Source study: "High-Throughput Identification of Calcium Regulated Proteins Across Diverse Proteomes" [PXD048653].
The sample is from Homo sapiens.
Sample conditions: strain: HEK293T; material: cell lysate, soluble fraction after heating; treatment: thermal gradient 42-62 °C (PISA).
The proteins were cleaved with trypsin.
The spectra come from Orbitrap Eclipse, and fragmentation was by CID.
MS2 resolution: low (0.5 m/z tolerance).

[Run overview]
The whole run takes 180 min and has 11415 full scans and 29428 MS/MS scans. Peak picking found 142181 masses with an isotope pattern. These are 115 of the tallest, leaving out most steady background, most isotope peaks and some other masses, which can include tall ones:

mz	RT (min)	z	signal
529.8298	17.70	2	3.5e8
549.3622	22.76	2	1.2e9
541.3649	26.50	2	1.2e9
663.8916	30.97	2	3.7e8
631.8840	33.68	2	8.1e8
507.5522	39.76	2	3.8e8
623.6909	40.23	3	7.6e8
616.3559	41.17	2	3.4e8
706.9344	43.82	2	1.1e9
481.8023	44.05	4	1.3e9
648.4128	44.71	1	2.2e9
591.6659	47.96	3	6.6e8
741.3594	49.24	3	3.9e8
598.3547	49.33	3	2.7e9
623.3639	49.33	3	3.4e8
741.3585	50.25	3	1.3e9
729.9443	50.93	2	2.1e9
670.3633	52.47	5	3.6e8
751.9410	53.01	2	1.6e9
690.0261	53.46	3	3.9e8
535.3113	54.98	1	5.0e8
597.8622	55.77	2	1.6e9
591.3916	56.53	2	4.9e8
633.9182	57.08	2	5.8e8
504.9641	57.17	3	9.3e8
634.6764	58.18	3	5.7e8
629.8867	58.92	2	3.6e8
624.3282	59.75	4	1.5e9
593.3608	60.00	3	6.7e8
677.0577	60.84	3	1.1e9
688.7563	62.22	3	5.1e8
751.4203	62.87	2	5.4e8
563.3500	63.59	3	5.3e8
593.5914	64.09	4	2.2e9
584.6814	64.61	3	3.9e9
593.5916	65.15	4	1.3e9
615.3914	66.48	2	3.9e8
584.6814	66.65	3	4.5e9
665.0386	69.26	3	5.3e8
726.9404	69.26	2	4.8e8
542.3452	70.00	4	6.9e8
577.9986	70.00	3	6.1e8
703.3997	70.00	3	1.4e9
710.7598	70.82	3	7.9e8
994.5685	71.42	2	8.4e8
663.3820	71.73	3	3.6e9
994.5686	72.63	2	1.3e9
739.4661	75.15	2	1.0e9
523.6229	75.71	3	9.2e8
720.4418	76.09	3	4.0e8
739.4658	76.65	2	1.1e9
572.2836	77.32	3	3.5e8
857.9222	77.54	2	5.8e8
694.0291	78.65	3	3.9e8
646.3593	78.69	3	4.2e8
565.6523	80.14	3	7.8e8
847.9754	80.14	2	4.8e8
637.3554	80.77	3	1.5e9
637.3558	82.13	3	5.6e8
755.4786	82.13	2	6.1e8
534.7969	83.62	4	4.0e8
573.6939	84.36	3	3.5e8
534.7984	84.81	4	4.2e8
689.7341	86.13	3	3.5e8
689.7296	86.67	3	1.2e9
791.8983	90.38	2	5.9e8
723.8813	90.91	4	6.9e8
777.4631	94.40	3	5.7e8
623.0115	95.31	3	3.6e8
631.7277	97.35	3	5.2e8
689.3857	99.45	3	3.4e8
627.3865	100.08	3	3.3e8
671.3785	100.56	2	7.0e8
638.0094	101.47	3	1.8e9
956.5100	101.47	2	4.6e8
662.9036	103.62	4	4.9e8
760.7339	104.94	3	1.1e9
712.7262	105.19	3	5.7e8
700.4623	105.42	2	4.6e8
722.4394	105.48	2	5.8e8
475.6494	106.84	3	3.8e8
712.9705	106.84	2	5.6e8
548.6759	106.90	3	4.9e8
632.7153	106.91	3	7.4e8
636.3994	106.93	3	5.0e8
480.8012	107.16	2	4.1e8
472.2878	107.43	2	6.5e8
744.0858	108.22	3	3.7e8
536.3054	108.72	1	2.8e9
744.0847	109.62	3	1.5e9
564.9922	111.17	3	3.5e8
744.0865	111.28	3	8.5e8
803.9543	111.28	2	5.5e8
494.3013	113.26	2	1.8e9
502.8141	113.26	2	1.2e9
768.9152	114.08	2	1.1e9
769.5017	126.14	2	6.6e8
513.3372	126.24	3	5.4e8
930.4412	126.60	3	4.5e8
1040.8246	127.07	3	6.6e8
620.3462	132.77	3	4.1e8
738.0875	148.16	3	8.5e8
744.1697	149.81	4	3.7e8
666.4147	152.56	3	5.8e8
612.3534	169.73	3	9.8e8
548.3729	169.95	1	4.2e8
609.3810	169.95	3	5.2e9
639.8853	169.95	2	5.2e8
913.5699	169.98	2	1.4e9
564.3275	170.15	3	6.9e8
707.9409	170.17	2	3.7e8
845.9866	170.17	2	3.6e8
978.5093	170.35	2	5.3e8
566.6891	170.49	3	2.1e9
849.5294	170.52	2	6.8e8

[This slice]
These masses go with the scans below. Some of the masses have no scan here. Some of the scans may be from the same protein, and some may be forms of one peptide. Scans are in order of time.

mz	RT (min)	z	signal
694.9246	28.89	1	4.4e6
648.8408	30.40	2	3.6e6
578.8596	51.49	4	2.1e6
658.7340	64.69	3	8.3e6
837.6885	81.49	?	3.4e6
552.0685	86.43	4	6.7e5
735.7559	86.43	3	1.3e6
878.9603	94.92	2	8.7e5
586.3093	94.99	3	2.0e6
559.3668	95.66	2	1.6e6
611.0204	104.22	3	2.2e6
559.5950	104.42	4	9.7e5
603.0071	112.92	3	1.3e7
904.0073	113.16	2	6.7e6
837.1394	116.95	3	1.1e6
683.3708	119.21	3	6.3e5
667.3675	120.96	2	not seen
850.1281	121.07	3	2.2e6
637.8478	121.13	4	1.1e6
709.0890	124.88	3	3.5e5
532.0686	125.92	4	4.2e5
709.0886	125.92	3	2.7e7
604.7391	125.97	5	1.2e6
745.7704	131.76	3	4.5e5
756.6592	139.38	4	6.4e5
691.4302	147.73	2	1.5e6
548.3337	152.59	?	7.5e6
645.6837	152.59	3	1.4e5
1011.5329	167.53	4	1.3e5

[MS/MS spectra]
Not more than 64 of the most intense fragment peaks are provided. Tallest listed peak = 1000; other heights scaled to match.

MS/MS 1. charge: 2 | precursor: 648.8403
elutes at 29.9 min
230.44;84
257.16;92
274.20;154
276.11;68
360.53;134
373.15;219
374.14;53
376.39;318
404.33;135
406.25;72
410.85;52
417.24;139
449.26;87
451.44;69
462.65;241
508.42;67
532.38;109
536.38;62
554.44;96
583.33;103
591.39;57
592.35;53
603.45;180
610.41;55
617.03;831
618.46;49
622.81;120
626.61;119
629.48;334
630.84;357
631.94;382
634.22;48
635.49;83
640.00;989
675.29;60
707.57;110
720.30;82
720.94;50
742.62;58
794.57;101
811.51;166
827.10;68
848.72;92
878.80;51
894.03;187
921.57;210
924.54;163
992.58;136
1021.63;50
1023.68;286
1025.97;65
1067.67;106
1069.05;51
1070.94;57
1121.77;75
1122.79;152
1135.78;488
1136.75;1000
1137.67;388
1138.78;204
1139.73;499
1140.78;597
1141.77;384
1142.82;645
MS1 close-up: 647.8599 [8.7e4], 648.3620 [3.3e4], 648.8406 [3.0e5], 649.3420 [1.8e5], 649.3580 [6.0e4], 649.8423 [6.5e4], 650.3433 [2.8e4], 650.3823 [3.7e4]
Peptide matches:
#1 [TMTpro]-AC[Carbamidomethyl]DC[Carbamidomethyl]LVVR (0.98)
Fragment annotation: 640.00: parent-18^2 | 376.39: b1 | 1023.68: b6 | 373.15: y3 | 921.57: y7 | 811.51: b4 | 924.54: b5 | 274.20: y2 | 1122.79: b7 | 508.42: a2 | 536.38: b2 | 374.14: y3 13C

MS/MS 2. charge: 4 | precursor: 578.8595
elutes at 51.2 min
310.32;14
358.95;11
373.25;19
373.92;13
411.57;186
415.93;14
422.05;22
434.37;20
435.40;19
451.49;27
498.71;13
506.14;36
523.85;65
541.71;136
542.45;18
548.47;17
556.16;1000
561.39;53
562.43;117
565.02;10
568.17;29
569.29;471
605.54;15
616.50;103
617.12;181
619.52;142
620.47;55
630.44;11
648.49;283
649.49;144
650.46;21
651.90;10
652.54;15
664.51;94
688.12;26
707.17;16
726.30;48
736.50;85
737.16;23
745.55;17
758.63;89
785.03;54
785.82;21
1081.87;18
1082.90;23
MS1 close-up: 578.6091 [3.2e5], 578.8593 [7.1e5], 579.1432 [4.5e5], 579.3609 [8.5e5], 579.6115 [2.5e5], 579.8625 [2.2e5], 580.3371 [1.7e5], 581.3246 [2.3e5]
Peptide matches:
#1 [TMTpro]-ETLPPPAAPPK[TMTpro]PGK[TMTpro] (0.99)
Fragment annotation: 556.16: y11^3 | 648.49: b3 | 649.49: b3 13C | 541.71: b8^2 | 616.50: y6^2 | 506.14: b7^2 | 568.17: y5^2 | 451.49: y1

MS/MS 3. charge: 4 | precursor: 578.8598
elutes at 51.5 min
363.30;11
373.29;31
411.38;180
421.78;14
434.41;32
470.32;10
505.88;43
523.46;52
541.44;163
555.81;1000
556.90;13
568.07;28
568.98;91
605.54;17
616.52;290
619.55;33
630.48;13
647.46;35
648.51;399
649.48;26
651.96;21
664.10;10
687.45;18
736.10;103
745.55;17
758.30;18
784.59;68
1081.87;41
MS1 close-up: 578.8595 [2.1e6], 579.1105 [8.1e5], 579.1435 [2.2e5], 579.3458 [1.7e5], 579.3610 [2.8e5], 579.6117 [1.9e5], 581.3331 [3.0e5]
The same precursor as scan 2 and at about the same time. The peaks in common include scan 2's b3, b7^2, b8^2, y5^2, y6^2 and y11^3.
Peptide matches:
#1 [TMTpro]-ETLPPPAAPPK[TMTpro]PGK[TMTpro] (0.99)
Fragment annotation: 555.81: y11^3 | 648.51: b3 | 616.52: y6^2 | 541.44: b8^2 | 736.10: y9^2 | 784.59: y10^2 | 523.46: y10^3 | 505.88: b7^2 | 1081.87: b8 | 568.07: y5^2 | 649.48: b3 13C | 651.96: y7^2 | 605.54: y3 | 745.55: b4

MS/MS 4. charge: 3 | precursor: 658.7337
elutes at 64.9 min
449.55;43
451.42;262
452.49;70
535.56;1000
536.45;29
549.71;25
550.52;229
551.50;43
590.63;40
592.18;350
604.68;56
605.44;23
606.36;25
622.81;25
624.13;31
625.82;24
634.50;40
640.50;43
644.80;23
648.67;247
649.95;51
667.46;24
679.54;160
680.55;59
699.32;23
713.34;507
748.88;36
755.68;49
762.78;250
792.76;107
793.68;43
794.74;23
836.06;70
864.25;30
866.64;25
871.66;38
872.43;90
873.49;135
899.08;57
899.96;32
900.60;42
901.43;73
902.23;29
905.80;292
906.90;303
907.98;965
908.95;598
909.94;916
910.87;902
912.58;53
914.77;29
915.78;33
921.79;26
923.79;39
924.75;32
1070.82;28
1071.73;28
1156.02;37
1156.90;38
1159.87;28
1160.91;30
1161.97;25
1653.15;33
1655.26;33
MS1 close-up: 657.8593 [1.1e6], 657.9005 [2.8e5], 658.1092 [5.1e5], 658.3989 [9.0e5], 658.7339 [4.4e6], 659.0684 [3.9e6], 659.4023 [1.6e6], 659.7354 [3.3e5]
Peptide matches:
#1 [TMTpro]-C[Carbamidomethyl]K[TMTpro]GDLLEVK[TMTpro] (0.99)
Fragment annotation: 535.56: b4^2 | 713.34: b7^2 | 592.18: b5^2 | 905.80: y5 | 451.42: y1 | 762.78: b8^2 | 648.67: b6^2 | 550.52: y2 | 679.54: y3 | 792.76: y4 | 452.49: y1 13C | 680.55: y3 13C | 755.68: y8^2 | 551.50: y2 13C | 793.68: y4 13C | 449.55: b2^2

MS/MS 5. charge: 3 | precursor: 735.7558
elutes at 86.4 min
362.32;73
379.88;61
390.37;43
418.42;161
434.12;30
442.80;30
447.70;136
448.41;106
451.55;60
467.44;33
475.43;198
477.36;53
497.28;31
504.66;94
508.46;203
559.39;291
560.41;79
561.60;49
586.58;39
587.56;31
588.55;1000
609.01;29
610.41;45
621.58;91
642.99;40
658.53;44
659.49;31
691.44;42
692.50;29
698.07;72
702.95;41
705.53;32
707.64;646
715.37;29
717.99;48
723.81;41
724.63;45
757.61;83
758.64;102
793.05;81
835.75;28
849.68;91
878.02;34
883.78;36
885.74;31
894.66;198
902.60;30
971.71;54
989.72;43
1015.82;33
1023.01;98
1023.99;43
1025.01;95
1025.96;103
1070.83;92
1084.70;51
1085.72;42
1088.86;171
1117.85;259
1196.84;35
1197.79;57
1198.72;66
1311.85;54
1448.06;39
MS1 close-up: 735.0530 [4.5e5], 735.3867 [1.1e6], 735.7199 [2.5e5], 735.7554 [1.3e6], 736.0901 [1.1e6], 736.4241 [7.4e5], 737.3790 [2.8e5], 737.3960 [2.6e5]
Peptide matches:
#1 [TMTpro]-IPASQTSVPFDHLGK[TMTpro] (0.99)
Fragment annotation: 559.39: y7^2 | 1117.85: y7 | 508.46: y2 | 894.66: y14^2 | 1088.86: b8 | 418.42: b1 | 758.64: y4 | 1070.83: b8-18 | 849.68: b13^2 | 621.58: y3 | 793.05: b12^2 | 379.88: y4^2 | 451.55: y1 | 971.71: b7-18 | 724.63: b11^2 | 989.72: b7 | 390.37: a1 | 702.95: y10^2 | 586.58: b3 | 878.02: b14^2 | 902.60: b6 | 609.01: y8^2

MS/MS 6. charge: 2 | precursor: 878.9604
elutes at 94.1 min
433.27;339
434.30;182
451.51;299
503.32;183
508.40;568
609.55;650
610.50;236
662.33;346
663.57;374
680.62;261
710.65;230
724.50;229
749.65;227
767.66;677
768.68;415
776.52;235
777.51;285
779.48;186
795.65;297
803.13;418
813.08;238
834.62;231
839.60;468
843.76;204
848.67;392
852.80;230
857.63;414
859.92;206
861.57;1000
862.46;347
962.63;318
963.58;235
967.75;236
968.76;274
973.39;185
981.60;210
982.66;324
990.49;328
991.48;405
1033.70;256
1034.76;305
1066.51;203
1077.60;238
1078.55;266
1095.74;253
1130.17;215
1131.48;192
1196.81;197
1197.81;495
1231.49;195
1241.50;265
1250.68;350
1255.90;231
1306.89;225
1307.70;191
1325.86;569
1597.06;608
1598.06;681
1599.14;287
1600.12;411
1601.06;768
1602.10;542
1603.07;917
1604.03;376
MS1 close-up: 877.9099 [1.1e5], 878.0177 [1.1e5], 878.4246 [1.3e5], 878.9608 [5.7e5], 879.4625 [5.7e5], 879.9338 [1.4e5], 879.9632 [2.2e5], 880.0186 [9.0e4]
Peptide matches:
#1 [TMTpro]-QQYAWLC[Carbamidomethyl]SQLR (0.99)
Fragment annotation: 663.57: y5 | 433.27: b1 | 962.63: y7 | 795.65: b4 | 777.51: b4-18 | 1033.70: y8 | 1077.60: b6-17 | 776.52: y6 | 724.50: b3 | 981.60: b5 | 1196.81: y9 | 503.32: y4

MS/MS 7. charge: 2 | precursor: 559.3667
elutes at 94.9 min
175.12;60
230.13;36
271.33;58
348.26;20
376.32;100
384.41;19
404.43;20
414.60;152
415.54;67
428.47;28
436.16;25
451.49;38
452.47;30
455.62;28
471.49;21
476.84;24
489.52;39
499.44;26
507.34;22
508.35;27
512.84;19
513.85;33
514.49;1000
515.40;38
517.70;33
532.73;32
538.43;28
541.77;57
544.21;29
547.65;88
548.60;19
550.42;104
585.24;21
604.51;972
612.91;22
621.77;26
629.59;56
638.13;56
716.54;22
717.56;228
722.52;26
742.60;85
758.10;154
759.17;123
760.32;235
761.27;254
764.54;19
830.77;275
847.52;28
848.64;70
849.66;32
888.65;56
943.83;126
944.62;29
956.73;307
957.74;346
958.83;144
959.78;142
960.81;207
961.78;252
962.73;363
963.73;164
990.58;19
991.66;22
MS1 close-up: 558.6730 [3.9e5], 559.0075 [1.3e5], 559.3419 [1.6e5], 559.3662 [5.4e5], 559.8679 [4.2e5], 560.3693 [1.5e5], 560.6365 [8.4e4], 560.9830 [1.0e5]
Peptide matches:
#1 [TMTpro]-AIDIILR (0.40)
#2 [TMTpro]-ALDILIR (0.40)
These differ only by I and L, which have the same mass.
Fragment annotation (best match): 514.49: y4 | 604.51: b3 | 830.77: b5 | 717.56: b4 | 943.83: b6 | 550.42: parent-18^2 | 376.32: b1 | 742.60: y6 | 175.12: y1 | 271.33: y2-17 | 629.59: y5 | 489.52: b2 | 515.40: y4 13C | 471.49: b2-18 | 348.26: a1 | 384.41: y3-17

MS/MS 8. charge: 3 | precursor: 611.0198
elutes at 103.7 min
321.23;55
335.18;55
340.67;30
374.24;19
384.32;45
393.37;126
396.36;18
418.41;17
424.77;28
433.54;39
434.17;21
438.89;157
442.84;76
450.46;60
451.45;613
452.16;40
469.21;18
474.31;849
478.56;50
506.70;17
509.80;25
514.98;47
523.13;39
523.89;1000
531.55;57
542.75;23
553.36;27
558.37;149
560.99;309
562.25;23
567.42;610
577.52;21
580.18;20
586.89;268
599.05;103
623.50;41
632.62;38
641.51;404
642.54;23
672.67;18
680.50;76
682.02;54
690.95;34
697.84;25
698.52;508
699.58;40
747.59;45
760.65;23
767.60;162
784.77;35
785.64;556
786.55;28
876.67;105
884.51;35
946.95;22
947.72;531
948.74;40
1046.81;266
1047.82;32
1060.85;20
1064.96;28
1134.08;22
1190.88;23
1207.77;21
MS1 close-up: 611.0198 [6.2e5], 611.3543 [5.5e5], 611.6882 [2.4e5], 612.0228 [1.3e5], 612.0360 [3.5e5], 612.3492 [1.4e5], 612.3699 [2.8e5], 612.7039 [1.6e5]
Peptide matches:
#1 [TMTpro]-ILTDEAVSGW[Trp->Kynurenin]K[TMTpro] (0.90)
Fragment annotation: 523.89: b7^2 | 474.31: b6^2 | 451.45: y1 | 567.42: b8^2 | 785.64: y4 | 947.72: b6 | 698.52: y3 | 641.51: y2 | 586.89: b9-18^2 | 1046.81: b7 | 767.60: y4-18 | 438.89: b5^2 | 558.37: b8-18^2 | 393.37: y4^2 | 876.67: b5 | 442.84: y5^2 | 531.55: b2 | 682.02: b10-18^2 | 478.56: y6^2 | 514.98: b7-18^2 | 747.59: b4 | 623.50: y2-18 | 948.74: b6 13C | 699.58: y3 13C | 632.62: b3 | 1047.82: b7 13C | 786.55: y4 13C | 642.54: y2 13C | 1190.88: b9 | 418.41: b1

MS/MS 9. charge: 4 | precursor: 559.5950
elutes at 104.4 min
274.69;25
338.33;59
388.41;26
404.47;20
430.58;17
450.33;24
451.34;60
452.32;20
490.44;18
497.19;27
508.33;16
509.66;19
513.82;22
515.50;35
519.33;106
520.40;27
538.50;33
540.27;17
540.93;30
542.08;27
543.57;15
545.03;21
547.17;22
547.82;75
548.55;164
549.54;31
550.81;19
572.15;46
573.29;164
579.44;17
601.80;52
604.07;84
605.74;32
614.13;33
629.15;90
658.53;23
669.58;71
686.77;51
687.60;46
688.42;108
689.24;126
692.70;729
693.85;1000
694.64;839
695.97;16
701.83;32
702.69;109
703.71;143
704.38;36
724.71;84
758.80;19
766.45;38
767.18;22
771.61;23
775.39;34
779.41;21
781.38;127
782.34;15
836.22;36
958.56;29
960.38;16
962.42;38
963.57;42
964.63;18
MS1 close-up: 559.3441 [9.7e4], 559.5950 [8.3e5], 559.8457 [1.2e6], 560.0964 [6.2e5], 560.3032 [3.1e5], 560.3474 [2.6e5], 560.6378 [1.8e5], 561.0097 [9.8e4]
Peptide matches:
#1 [TMTpro]-VDRLAGIINFQRPK[TMTpro] (0.99)
Fragment annotation: 693.85: b10-18^2 or b10-17^2 | 548.55: y2 | 573.29: y12^3 | 781.38: y11^2 | 689.24: y9^2 | 702.69: b10^2 | 519.33: b2 | 629.15: b9^2 | 724.71: y10^2 | 604.07: y7^2 | 451.34: y1 | 766.45: b11^2 | 704.38: y3 | 549.54: y2 13C | 520.40: b2 13C | 404.47: b1 | 452.32: y1 13C

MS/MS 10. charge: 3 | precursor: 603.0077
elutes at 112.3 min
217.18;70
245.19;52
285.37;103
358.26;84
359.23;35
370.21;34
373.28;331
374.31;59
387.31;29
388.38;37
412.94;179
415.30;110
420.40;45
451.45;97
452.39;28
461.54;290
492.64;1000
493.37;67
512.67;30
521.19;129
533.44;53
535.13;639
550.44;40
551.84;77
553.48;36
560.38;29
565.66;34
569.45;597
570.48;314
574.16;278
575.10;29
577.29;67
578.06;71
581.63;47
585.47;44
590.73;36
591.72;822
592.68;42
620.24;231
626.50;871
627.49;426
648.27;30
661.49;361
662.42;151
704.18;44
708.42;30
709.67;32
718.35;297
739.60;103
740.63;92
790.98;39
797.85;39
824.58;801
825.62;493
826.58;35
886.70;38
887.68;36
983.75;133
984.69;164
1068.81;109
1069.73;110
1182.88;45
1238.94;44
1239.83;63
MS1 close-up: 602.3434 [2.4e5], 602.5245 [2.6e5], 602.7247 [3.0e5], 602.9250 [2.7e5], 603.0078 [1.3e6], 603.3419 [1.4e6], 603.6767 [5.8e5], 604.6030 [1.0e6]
Peptide matches:
#1 [TMTpro]-DIQYPFLGPVPTR (0.99)
Fragment annotation: 492.64: y9^2 | 626.50: y6 | 591.72: b7^2 | 824.58: b4 | 535.13: b6^2 | 569.45: y5 | 825.62: b4 13C | 627.49: y6 13C | 661.49: b3 | 373.28: y3 | 718.35: b10^2 | 461.54: b5^2 | 574.16: y10^2 | 620.24: b8^2 | 412.94: b4^2 | 662.42: b3 13C | 983.75: y9 | 1068.81: b6 | 285.37: y5^2 | 739.60: y7 | 374.31: y3 13C | 533.44: b2 | 420.40: b1 | 1238.94: b8 | 886.70: y8

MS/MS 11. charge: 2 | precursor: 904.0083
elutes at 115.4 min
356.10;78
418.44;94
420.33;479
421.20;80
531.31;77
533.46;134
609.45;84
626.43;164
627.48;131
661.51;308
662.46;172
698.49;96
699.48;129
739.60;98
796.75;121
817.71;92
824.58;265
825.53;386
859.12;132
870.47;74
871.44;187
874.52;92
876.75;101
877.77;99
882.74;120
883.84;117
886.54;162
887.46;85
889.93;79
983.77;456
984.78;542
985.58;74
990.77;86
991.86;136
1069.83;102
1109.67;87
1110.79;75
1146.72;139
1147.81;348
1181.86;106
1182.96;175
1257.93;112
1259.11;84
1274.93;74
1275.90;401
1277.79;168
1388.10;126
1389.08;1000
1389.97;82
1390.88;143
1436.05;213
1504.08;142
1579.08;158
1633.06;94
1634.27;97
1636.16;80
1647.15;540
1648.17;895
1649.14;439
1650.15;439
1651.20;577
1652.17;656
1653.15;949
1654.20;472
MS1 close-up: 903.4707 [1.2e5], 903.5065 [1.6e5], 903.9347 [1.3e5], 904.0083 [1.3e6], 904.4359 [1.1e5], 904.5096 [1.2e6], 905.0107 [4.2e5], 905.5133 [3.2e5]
The same neutral mass as scan 10, at another charge, but 3 min later. The peaks in common include that scan's b1, b2, b3, b4, y6, y7, y8 and y9.
Peptide matches:
#1 [TMTpro]-DIQYPFLGPVPTR (0.90)
Fragment annotation: 420.33: b1 | 983.77: y9 | 661.51: b3 | 824.58: b4 | 662.46: b3 13C | 626.43: y6 | 886.54: y8 | 1146.72: y10 | 533.46: b2 | 1181.86: b7 | 739.60: y7 | 1633.06: b12 | 887.46: y8 13C | 609.45: y6-17 | 421.20: b1 13C | 1274.93: y11

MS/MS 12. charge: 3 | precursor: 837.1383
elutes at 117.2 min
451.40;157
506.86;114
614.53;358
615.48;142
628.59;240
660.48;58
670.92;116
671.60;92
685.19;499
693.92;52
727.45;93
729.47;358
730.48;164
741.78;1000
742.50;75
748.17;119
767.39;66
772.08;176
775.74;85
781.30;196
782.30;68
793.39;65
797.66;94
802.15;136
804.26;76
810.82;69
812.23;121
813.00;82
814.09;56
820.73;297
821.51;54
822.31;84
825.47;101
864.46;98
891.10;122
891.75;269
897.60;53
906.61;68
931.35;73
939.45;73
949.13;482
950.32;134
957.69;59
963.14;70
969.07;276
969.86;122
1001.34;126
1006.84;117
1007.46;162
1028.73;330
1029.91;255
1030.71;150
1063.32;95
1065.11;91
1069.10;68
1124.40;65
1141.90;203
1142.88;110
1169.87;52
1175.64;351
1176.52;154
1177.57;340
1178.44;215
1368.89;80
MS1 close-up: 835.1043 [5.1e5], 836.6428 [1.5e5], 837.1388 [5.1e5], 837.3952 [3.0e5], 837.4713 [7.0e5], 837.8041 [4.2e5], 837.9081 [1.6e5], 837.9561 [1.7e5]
Peptide matches:
#1 [TMTpro]-K[TMTpro]C[Carbamidomethyl]DENILWLDYK[TMTpro] (0.99)
Fragment annotation: 741.78: b7^2 | 685.19: y8^2 or b6^2 | 729.47: y3 | 614.53: y2 | 1028.73: y5 | 1029.91: y5 13C | 1141.90: y6 or b4 | 730.48: y3 13C | 451.40: y1 | 615.48: y2 13C | 891.10: b9^2 | 506.86: b3^2 | 897.60: b2

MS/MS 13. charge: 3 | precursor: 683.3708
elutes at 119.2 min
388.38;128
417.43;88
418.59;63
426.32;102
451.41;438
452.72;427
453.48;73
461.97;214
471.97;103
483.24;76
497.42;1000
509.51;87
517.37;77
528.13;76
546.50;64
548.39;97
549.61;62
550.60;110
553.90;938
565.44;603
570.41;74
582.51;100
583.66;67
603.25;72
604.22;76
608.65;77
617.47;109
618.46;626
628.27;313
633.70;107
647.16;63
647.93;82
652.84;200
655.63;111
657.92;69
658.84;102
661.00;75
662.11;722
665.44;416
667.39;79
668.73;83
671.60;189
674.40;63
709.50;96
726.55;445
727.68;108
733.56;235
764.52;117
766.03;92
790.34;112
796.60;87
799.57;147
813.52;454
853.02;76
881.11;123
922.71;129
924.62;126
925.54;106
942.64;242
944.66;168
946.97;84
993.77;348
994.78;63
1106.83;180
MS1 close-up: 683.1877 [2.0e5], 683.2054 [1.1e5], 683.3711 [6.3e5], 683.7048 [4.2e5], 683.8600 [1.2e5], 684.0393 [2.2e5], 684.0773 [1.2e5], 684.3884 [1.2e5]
Peptide matches:
#1 [TMTpro]-LQAFSAAIESC[Carbamidomethyl]N[Deamidated]K[TMTpro] (0.98)
Fragment annotation: 497.42: b7^2 | 553.90: b8^2 | 662.11: b10^2 | 618.46: b9^2 | 813.52: y4 | 726.55: y3 | 451.41: y1 | 993.77: b7 | 942.64: y5 | 461.97: b6^2 | 1106.83: b8 | 799.57: b12^2 | 922.71: b6 | 924.62: y5-18 | 764.52: b4 | 617.47: b3 | 727.68: y3 13C | 471.97: y5^2 | 709.50: y3-17 | 546.50: b2 | 994.78: b7 13C

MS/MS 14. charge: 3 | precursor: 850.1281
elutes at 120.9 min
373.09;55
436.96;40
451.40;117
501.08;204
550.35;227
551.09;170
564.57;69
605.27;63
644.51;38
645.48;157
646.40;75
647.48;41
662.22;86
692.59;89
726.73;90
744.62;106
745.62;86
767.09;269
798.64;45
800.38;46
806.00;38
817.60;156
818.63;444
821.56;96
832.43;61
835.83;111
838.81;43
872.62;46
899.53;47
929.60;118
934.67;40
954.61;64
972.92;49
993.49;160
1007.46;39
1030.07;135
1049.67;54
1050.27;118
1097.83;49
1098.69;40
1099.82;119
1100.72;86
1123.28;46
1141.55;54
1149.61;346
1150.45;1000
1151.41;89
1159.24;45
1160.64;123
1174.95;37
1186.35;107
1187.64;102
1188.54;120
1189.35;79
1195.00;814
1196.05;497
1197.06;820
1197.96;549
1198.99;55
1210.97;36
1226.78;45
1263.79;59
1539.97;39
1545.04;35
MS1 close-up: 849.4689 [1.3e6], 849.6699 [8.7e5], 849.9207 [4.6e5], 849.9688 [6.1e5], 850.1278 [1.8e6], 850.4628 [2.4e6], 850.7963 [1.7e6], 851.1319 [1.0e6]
Peptide matches:
#1 [TMTpro]-WNFTTPRDEYIEQLK[TMTpro] (0.90)
Fragment annotation: 451.40: y1 | 821.56: y4 | 726.73: b9^2 | 692.59: y3 | 662.22: b8^2 or y8-18^2 | 564.57: y2 | 954.61: b5 | 605.27: b2 | 1049.67: b14^2 | 1097.83: y6 | 1226.78: y7 | 934.67: y5 | 1098.69: y6 13C

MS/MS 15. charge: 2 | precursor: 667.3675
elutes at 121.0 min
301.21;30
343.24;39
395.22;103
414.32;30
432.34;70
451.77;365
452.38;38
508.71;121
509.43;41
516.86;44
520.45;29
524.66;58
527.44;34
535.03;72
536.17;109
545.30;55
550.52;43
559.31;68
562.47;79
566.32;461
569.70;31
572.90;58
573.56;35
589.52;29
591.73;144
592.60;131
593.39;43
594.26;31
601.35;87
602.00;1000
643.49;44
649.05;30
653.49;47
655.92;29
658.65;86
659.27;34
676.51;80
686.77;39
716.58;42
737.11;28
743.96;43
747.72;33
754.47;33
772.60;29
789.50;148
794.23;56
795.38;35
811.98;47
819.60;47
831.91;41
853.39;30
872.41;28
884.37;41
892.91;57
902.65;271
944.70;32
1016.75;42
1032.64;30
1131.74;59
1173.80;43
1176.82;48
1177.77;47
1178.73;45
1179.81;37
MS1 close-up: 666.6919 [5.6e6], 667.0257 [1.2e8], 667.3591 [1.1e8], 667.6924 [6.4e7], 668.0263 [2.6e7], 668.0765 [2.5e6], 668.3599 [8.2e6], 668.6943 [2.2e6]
Peptide matches:
#1 [TMTpro]-DAANLLNDAL (0.99)
Fragment annotation: 902.65: b6 | 789.50: b5 | 676.51: b4 | 562.47: b3 | 432.34: y4 | 1131.74: b8 | 1016.75: b7 | 527.44: y5-18 | 754.47: y7-18 | 414.32: y4-18

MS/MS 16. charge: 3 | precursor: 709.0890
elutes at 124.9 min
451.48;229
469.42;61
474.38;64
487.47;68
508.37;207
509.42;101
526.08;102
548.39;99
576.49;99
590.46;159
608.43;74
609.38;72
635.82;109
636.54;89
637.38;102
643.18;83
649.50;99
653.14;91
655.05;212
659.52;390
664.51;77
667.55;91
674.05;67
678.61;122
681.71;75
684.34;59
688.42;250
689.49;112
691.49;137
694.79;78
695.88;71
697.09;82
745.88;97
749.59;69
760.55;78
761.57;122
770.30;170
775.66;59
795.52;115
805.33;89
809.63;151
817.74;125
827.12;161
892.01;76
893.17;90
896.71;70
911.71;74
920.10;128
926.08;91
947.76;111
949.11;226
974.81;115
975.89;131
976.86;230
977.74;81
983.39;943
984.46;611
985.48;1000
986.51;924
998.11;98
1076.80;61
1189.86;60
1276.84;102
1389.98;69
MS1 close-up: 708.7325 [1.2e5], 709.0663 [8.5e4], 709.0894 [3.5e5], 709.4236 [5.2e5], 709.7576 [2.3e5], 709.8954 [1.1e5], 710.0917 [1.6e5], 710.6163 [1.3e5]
Peptide matches:
#1 [TMTpro]-K[TMTpro]LSLEEETLWLR (0.90)
Fragment annotation: 688.42: y5 | 655.05: b6^2 | 770.30: b8^2 | 590.46: b5^2 | 689.49: y5 13C | 526.08: b4^2 | 694.79: y11^2 | 474.38: y3 | 469.42: b3^2

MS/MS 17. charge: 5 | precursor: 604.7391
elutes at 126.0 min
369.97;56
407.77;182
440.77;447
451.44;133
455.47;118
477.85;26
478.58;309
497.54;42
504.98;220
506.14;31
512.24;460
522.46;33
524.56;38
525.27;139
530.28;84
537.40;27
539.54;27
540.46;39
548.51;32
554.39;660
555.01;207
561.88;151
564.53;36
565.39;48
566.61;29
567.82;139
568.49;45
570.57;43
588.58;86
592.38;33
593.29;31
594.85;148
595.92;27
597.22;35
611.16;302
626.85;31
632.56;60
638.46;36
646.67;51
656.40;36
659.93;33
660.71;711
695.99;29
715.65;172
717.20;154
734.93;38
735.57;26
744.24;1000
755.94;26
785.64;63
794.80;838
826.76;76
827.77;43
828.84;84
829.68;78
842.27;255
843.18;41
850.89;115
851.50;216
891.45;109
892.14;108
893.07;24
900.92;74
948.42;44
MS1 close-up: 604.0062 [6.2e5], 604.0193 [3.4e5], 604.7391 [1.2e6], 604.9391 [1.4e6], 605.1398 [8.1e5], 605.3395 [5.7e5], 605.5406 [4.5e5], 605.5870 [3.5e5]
Peptide matches:
#1 [TMTpro]-K[TMTpro]GDVVIVLTGW[Trp->Kynurenin]RPGSGFTNTM[Oxidation]R (0.80)
Fragment annotation: 744.24: y13^2 | 794.80: y14^2 or b17^3 | 660.71: b7^2 | 554.39: b5^2 | 611.16: b6^2 | 842.27: y7 | 504.98: b4^2 | 715.65: y12^2 | 717.20: b8^2 | 567.82: y15^3 | 455.47: b3^2 | 850.89: y15^2 | 530.28: y14^3 | 828.84: b18^3 | 843.18: y7 13C

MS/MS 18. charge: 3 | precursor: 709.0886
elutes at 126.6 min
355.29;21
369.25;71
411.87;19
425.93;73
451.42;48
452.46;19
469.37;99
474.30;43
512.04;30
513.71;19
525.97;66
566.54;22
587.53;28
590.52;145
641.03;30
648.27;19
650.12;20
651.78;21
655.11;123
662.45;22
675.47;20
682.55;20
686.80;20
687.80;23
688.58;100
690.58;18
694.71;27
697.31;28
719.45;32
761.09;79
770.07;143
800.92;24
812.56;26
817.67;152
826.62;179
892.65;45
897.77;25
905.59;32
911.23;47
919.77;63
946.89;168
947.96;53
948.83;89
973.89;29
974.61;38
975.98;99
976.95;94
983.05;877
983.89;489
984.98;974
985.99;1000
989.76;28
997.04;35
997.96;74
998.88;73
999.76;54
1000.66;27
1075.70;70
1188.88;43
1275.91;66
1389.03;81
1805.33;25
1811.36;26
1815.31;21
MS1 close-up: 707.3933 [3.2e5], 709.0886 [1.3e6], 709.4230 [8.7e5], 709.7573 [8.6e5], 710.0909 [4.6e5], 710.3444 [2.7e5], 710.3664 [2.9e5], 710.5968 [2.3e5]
Same precursor as scan 16, but 2 min later. The peaks in common include that scan's b3^2, b4^2, b5^2, b6^2, b8^2 and y5.
Peptide matches:
#1 [TMTpro]-K[TMTpro]LSLEEETLWLR (0.99)
Fragment annotation: 826.62: b9^2 | 946.89: y7 | 817.67: y6 | 590.52: b5^2 | 770.07: b8^2 | 655.11: b6^2 | 688.58: y5 | 975.98: b11^2 | 469.37: b3^2 | 1389.03: y11 | 761.09: b8-18^2 | 425.93: b2^2 | 1075.70: y8 | 525.97: b4^2 | 1275.91: y10 | 947.96: y7 13C | 1188.88: y9 | 587.53: y4

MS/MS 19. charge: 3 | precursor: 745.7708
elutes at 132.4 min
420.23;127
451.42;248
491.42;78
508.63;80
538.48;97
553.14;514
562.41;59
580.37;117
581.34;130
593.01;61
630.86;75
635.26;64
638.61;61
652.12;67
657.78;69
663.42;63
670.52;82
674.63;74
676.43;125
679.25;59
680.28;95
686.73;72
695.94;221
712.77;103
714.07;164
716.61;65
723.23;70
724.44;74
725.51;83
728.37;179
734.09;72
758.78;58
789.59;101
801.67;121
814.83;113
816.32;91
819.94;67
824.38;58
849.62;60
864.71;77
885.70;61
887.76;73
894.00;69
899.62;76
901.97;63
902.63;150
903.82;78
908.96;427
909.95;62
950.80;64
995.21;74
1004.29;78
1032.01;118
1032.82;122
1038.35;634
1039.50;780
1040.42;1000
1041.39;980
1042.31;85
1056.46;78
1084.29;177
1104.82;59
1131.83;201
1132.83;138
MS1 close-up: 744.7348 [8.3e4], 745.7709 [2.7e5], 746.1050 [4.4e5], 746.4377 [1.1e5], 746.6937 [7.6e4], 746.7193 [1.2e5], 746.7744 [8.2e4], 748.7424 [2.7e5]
Compared with scan 15, the neutral mass is about 901.57 Da heavier. Recurring here: that scan's b4, b5, b6 and b8.
Peptide matches:
#1 [TMTpro]-DAANLLNDALAIREK[TMTpro] (0.99)
Fragment annotation: 553.14: y7^2 | 908.96: y14^2 | 451.42: y1 | 1131.83: b8 | 902.63: b6 | 1132.83: b8 13C | 420.23: b1 | 676.43: b4 | 580.37: y2 | 789.59: b5 | 491.42: b2 | 903.82: b6 13C | 849.62: y4 | 1104.82: y7

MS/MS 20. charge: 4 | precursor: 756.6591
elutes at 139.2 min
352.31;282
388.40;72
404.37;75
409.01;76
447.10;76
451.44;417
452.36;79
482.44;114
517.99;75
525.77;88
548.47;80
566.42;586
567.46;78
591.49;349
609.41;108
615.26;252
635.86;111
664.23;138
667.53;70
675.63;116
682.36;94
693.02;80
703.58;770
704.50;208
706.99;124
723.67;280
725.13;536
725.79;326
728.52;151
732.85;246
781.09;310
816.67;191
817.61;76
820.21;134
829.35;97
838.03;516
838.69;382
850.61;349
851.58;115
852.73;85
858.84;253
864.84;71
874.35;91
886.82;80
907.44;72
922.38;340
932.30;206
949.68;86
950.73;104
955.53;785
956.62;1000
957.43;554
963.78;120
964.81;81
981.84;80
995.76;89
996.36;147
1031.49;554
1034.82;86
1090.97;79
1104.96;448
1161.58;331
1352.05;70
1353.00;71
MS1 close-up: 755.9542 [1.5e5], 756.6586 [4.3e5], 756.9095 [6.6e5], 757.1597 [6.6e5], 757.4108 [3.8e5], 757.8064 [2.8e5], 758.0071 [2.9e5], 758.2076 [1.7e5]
Peptide matches:
#1 [TMTpro]-VAMEDYK[TMTpro]DNPAFAFLHDK[TMTpro] (0.99)
Fragment annotation: 703.58: y3 | 566.42: y2 | 1031.49: b13^2 | 838.03: b9^2 | 1104.96: b14^2 | 451.44: y1 | 591.49: y7^2 | 850.61: b5 | 922.38: b11^2 | 1161.58: b15^2 | 725.79: y13^3 | 781.09: b8^2 | 352.31: y3^2 | 723.67: b7^2 or y10-18^2 | 858.84: b17^3 | 732.85: y10^2 | 704.50: y3 13C | 816.67: y4 | 963.78: y5 | 675.63: y9^2 | 851.58: b5 13C | 482.44: y5^2 | 874.35: y17^3 | 995.76: b12^2 | 1034.82: y6 | 964.81: y5 13C | 886.82: b10^2 | 548.47: y2-18 | 452.36: y1 13C | 567.46: y2 13C | 817.61: y4 13C | 409.01: y4^2 | 517.99: y6^2 | 404.37: b1

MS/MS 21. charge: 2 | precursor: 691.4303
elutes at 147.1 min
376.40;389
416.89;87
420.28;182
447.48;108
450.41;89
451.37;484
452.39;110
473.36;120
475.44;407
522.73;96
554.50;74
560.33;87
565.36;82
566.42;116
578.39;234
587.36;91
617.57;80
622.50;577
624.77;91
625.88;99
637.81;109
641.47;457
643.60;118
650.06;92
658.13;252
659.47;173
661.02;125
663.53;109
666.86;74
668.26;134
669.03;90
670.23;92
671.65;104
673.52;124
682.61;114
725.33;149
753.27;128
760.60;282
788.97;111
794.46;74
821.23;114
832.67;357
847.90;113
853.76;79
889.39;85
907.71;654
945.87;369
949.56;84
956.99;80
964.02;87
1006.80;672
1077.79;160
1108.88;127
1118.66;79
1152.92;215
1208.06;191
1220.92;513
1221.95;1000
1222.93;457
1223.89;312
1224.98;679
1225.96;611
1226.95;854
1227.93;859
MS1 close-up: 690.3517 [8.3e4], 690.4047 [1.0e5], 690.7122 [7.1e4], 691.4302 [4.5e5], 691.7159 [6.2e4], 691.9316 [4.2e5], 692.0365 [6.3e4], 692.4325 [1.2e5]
Peptide matches:
#1 [TMTpro]-AVFPLLYVR (0.99)
Fragment annotation: 1006.80: y8 | 907.71: y7 | 622.50: b3 | 475.44: b2 | 376.40: b1 | 945.87: b6 | 832.67: b5 | 760.60: y6 | 1108.88: b7 | 682.61: parent-18^2 | 663.53: y5 | 447.48: a2

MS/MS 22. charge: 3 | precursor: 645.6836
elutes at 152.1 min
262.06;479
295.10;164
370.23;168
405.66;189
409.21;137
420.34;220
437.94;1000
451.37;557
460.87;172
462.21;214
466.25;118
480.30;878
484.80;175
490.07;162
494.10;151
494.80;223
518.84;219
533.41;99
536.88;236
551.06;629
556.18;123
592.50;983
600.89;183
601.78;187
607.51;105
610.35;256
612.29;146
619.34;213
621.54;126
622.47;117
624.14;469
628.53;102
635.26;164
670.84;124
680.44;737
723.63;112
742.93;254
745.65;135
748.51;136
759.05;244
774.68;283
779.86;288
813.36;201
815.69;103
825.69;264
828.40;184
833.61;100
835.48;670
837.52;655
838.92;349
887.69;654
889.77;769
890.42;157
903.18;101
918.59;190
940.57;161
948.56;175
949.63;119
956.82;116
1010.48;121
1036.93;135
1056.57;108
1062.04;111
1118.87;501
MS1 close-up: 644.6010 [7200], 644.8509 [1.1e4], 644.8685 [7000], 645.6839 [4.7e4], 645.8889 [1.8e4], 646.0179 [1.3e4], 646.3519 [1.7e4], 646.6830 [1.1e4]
Peptide matches:
#1 [TMTpro]-DLM[Oxidation]HGLITLMLDSR (0.99)
Fragment annotation: 437.94: b5^2 | 592.50: b8-18^2 | 680.44: b3 | 835.48: y7 | 837.52: b12^2 | 551.06: b7^2 | 1118.87: y10 | 262.06: y2 | 420.34: b1 | 948.56: y8 | 949.63: y8 13C | 723.63: b10^2 | 628.53: y11^2 | 533.41: b2

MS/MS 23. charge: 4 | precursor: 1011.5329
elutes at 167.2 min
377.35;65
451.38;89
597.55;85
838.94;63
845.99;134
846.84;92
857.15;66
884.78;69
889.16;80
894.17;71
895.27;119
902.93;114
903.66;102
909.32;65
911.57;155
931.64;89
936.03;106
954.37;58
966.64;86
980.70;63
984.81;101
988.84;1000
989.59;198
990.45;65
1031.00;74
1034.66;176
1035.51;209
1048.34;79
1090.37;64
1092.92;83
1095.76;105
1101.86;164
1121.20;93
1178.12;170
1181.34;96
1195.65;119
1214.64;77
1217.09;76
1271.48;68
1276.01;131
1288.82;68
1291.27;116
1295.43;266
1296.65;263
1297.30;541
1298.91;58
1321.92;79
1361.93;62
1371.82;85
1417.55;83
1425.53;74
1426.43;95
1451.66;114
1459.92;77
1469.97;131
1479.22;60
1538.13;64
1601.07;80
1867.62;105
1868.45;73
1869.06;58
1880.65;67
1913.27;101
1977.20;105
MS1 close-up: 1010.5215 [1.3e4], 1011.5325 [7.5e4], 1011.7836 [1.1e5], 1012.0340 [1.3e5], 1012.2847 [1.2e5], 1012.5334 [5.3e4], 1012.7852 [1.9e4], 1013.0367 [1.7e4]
Peptide matches:
#1 [TMTpro]-SQGC[Carbamidomethyl]NDEYK[TMTpro]LGDPEELMFQYFK[TMTpro]K[TMTpro] (0.99)
Fragment annotation: 988.84: b12^2 | 1034.66: y11^2 | 1101.86: b14^2 | 845.99: b9^2 | 902.93: b10^2 | 451.38: y1 | 966.64: b6 | 597.55: y4^2 | 1092.92: b14-18^2 or b14-17^2 | 1321.92: y5 | 1425.53: b19^2 | 857.15: y8^2 | 1361.93: b18^2

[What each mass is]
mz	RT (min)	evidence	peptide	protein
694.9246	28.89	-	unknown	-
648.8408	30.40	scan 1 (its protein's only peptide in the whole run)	[TMTpro]-AC[Carbamidomethyl]DC[Carbamidomethyl]LVVR	KCTD15 (rests on one peptide)
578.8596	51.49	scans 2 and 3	[TMTpro]-ETLPPPAAPPK[TMTpro]PGK[TMTpro]	RAPH1
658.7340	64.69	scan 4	[TMTpro]-C[Carbamidomethyl]K[TMTpro]GDLLEVK[TMTpro]	NAA25
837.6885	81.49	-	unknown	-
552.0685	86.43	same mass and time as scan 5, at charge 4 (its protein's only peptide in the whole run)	[TMTpro]-IPASQTSVPFDHLGK[TMTpro]	CSNK1E (rests on one peptide)
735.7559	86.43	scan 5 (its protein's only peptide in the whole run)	[TMTpro]-IPASQTSVPFDHLGK[TMTpro]	CSNK1E (rests on one peptide)
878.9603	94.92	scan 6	[TMTpro]-QQYAWLC[Carbamidomethyl]SQLR	METTL13
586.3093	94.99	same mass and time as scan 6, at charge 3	[TMTpro]-QQYAWLC[Carbamidomethyl]SQLR	METTL13
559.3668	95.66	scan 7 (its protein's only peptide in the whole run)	[TMTpro]-AIDIILR (I or L uncertain)	OAS3 (or a close relative) (rests on one peptide)
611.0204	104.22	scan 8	[TMTpro]-ILTDEAVSGW[Trp->Kynurenin]K[TMTpro]	USP9X
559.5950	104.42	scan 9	[TMTpro]-VDRLAGIINFQRPK[TMTpro]	PSMD12
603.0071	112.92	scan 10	[TMTpro]-DIQYPFLGPVPTR	NAA25
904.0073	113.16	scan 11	[TMTpro]-DIQYPFLGPVPTR	NAA25
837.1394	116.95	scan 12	[TMTpro]-K[TMTpro]C[Carbamidomethyl]DENILWLDYK[TMTpro]	PKM
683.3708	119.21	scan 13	[TMTpro]-LQAFSAAIESC[Carbamidomethyl]N[Deamidated]K[TMTpro]	FKBP4
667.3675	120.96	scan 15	[TMTpro]-DAANLLNDAL	KLC1
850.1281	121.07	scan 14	[TMTpro]-WNFTTPRDEYIEQLK[TMTpro]	CKAP5
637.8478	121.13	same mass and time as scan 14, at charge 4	[TMTpro]-WNFTTPRDEYIEQLK[TMTpro]	CKAP5
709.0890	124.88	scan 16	[TMTpro]-K[TMTpro]LSLEEETLWLR	NAA25
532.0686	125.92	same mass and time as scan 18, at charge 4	[TMTpro]-K[TMTpro]LSLEEETLWLR	NAA25
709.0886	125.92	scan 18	[TMTpro]-K[TMTpro]LSLEEETLWLR	NAA25
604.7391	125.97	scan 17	[TMTpro]-K[TMTpro]GDVVIVLTGW[Trp->Kynurenin]RPGSGFTNTM[Oxidation]R (uncertain)	PKM, if the peptide is right
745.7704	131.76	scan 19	[TMTpro]-DAANLLNDALAIREK[TMTpro]	KLC1
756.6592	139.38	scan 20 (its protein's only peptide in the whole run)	[TMTpro]-VAMEDYK[TMTpro]DNPAFAFLHDK[TMTpro]	SUGP1 (rests on one peptide)
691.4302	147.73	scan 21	[TMTpro]-AVFPLLYVR	METTL13
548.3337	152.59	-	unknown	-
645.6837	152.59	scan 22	[TMTpro]-DLM[Oxidation]HGLITLMLDSR	CKAP5
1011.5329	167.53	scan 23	[TMTpro]-SQGC[Carbamidomethyl]NDEYK[TMTpro]LGDPEELMFQYFK[TMTpro]K[TMTpro]	NAA25

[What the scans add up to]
- Scans 4, 10, 11, 16, 18 and 23: 4 peptides of N-alpha-acetyltransferase 25, NatB auxiliary subunit (NAA25, Q14CX7). These scans cover residues 336-358, 677-688, 748-760 and 819-827 of its 972 residues.
- Scans 6 and 21: 2 peptides of eEF1A lysine and N-terminal methyltransferase (METTL13, Q8N6R0). These scans cover residues 250-260 and 632-640 of its 699 residues.
- Scans 14 and 22: 2 peptides of Cytoskeleton-associated protein 5 (CKAP5, Q14008). These scans cover residues 1183-1197 and 1641-1654 of its 2032 residues.
- Scans 15 and 19: 2 peptides of Kinesin light chain 1 (KLC1, Q07866). These scans cover residues 273-287 of its 573 residues.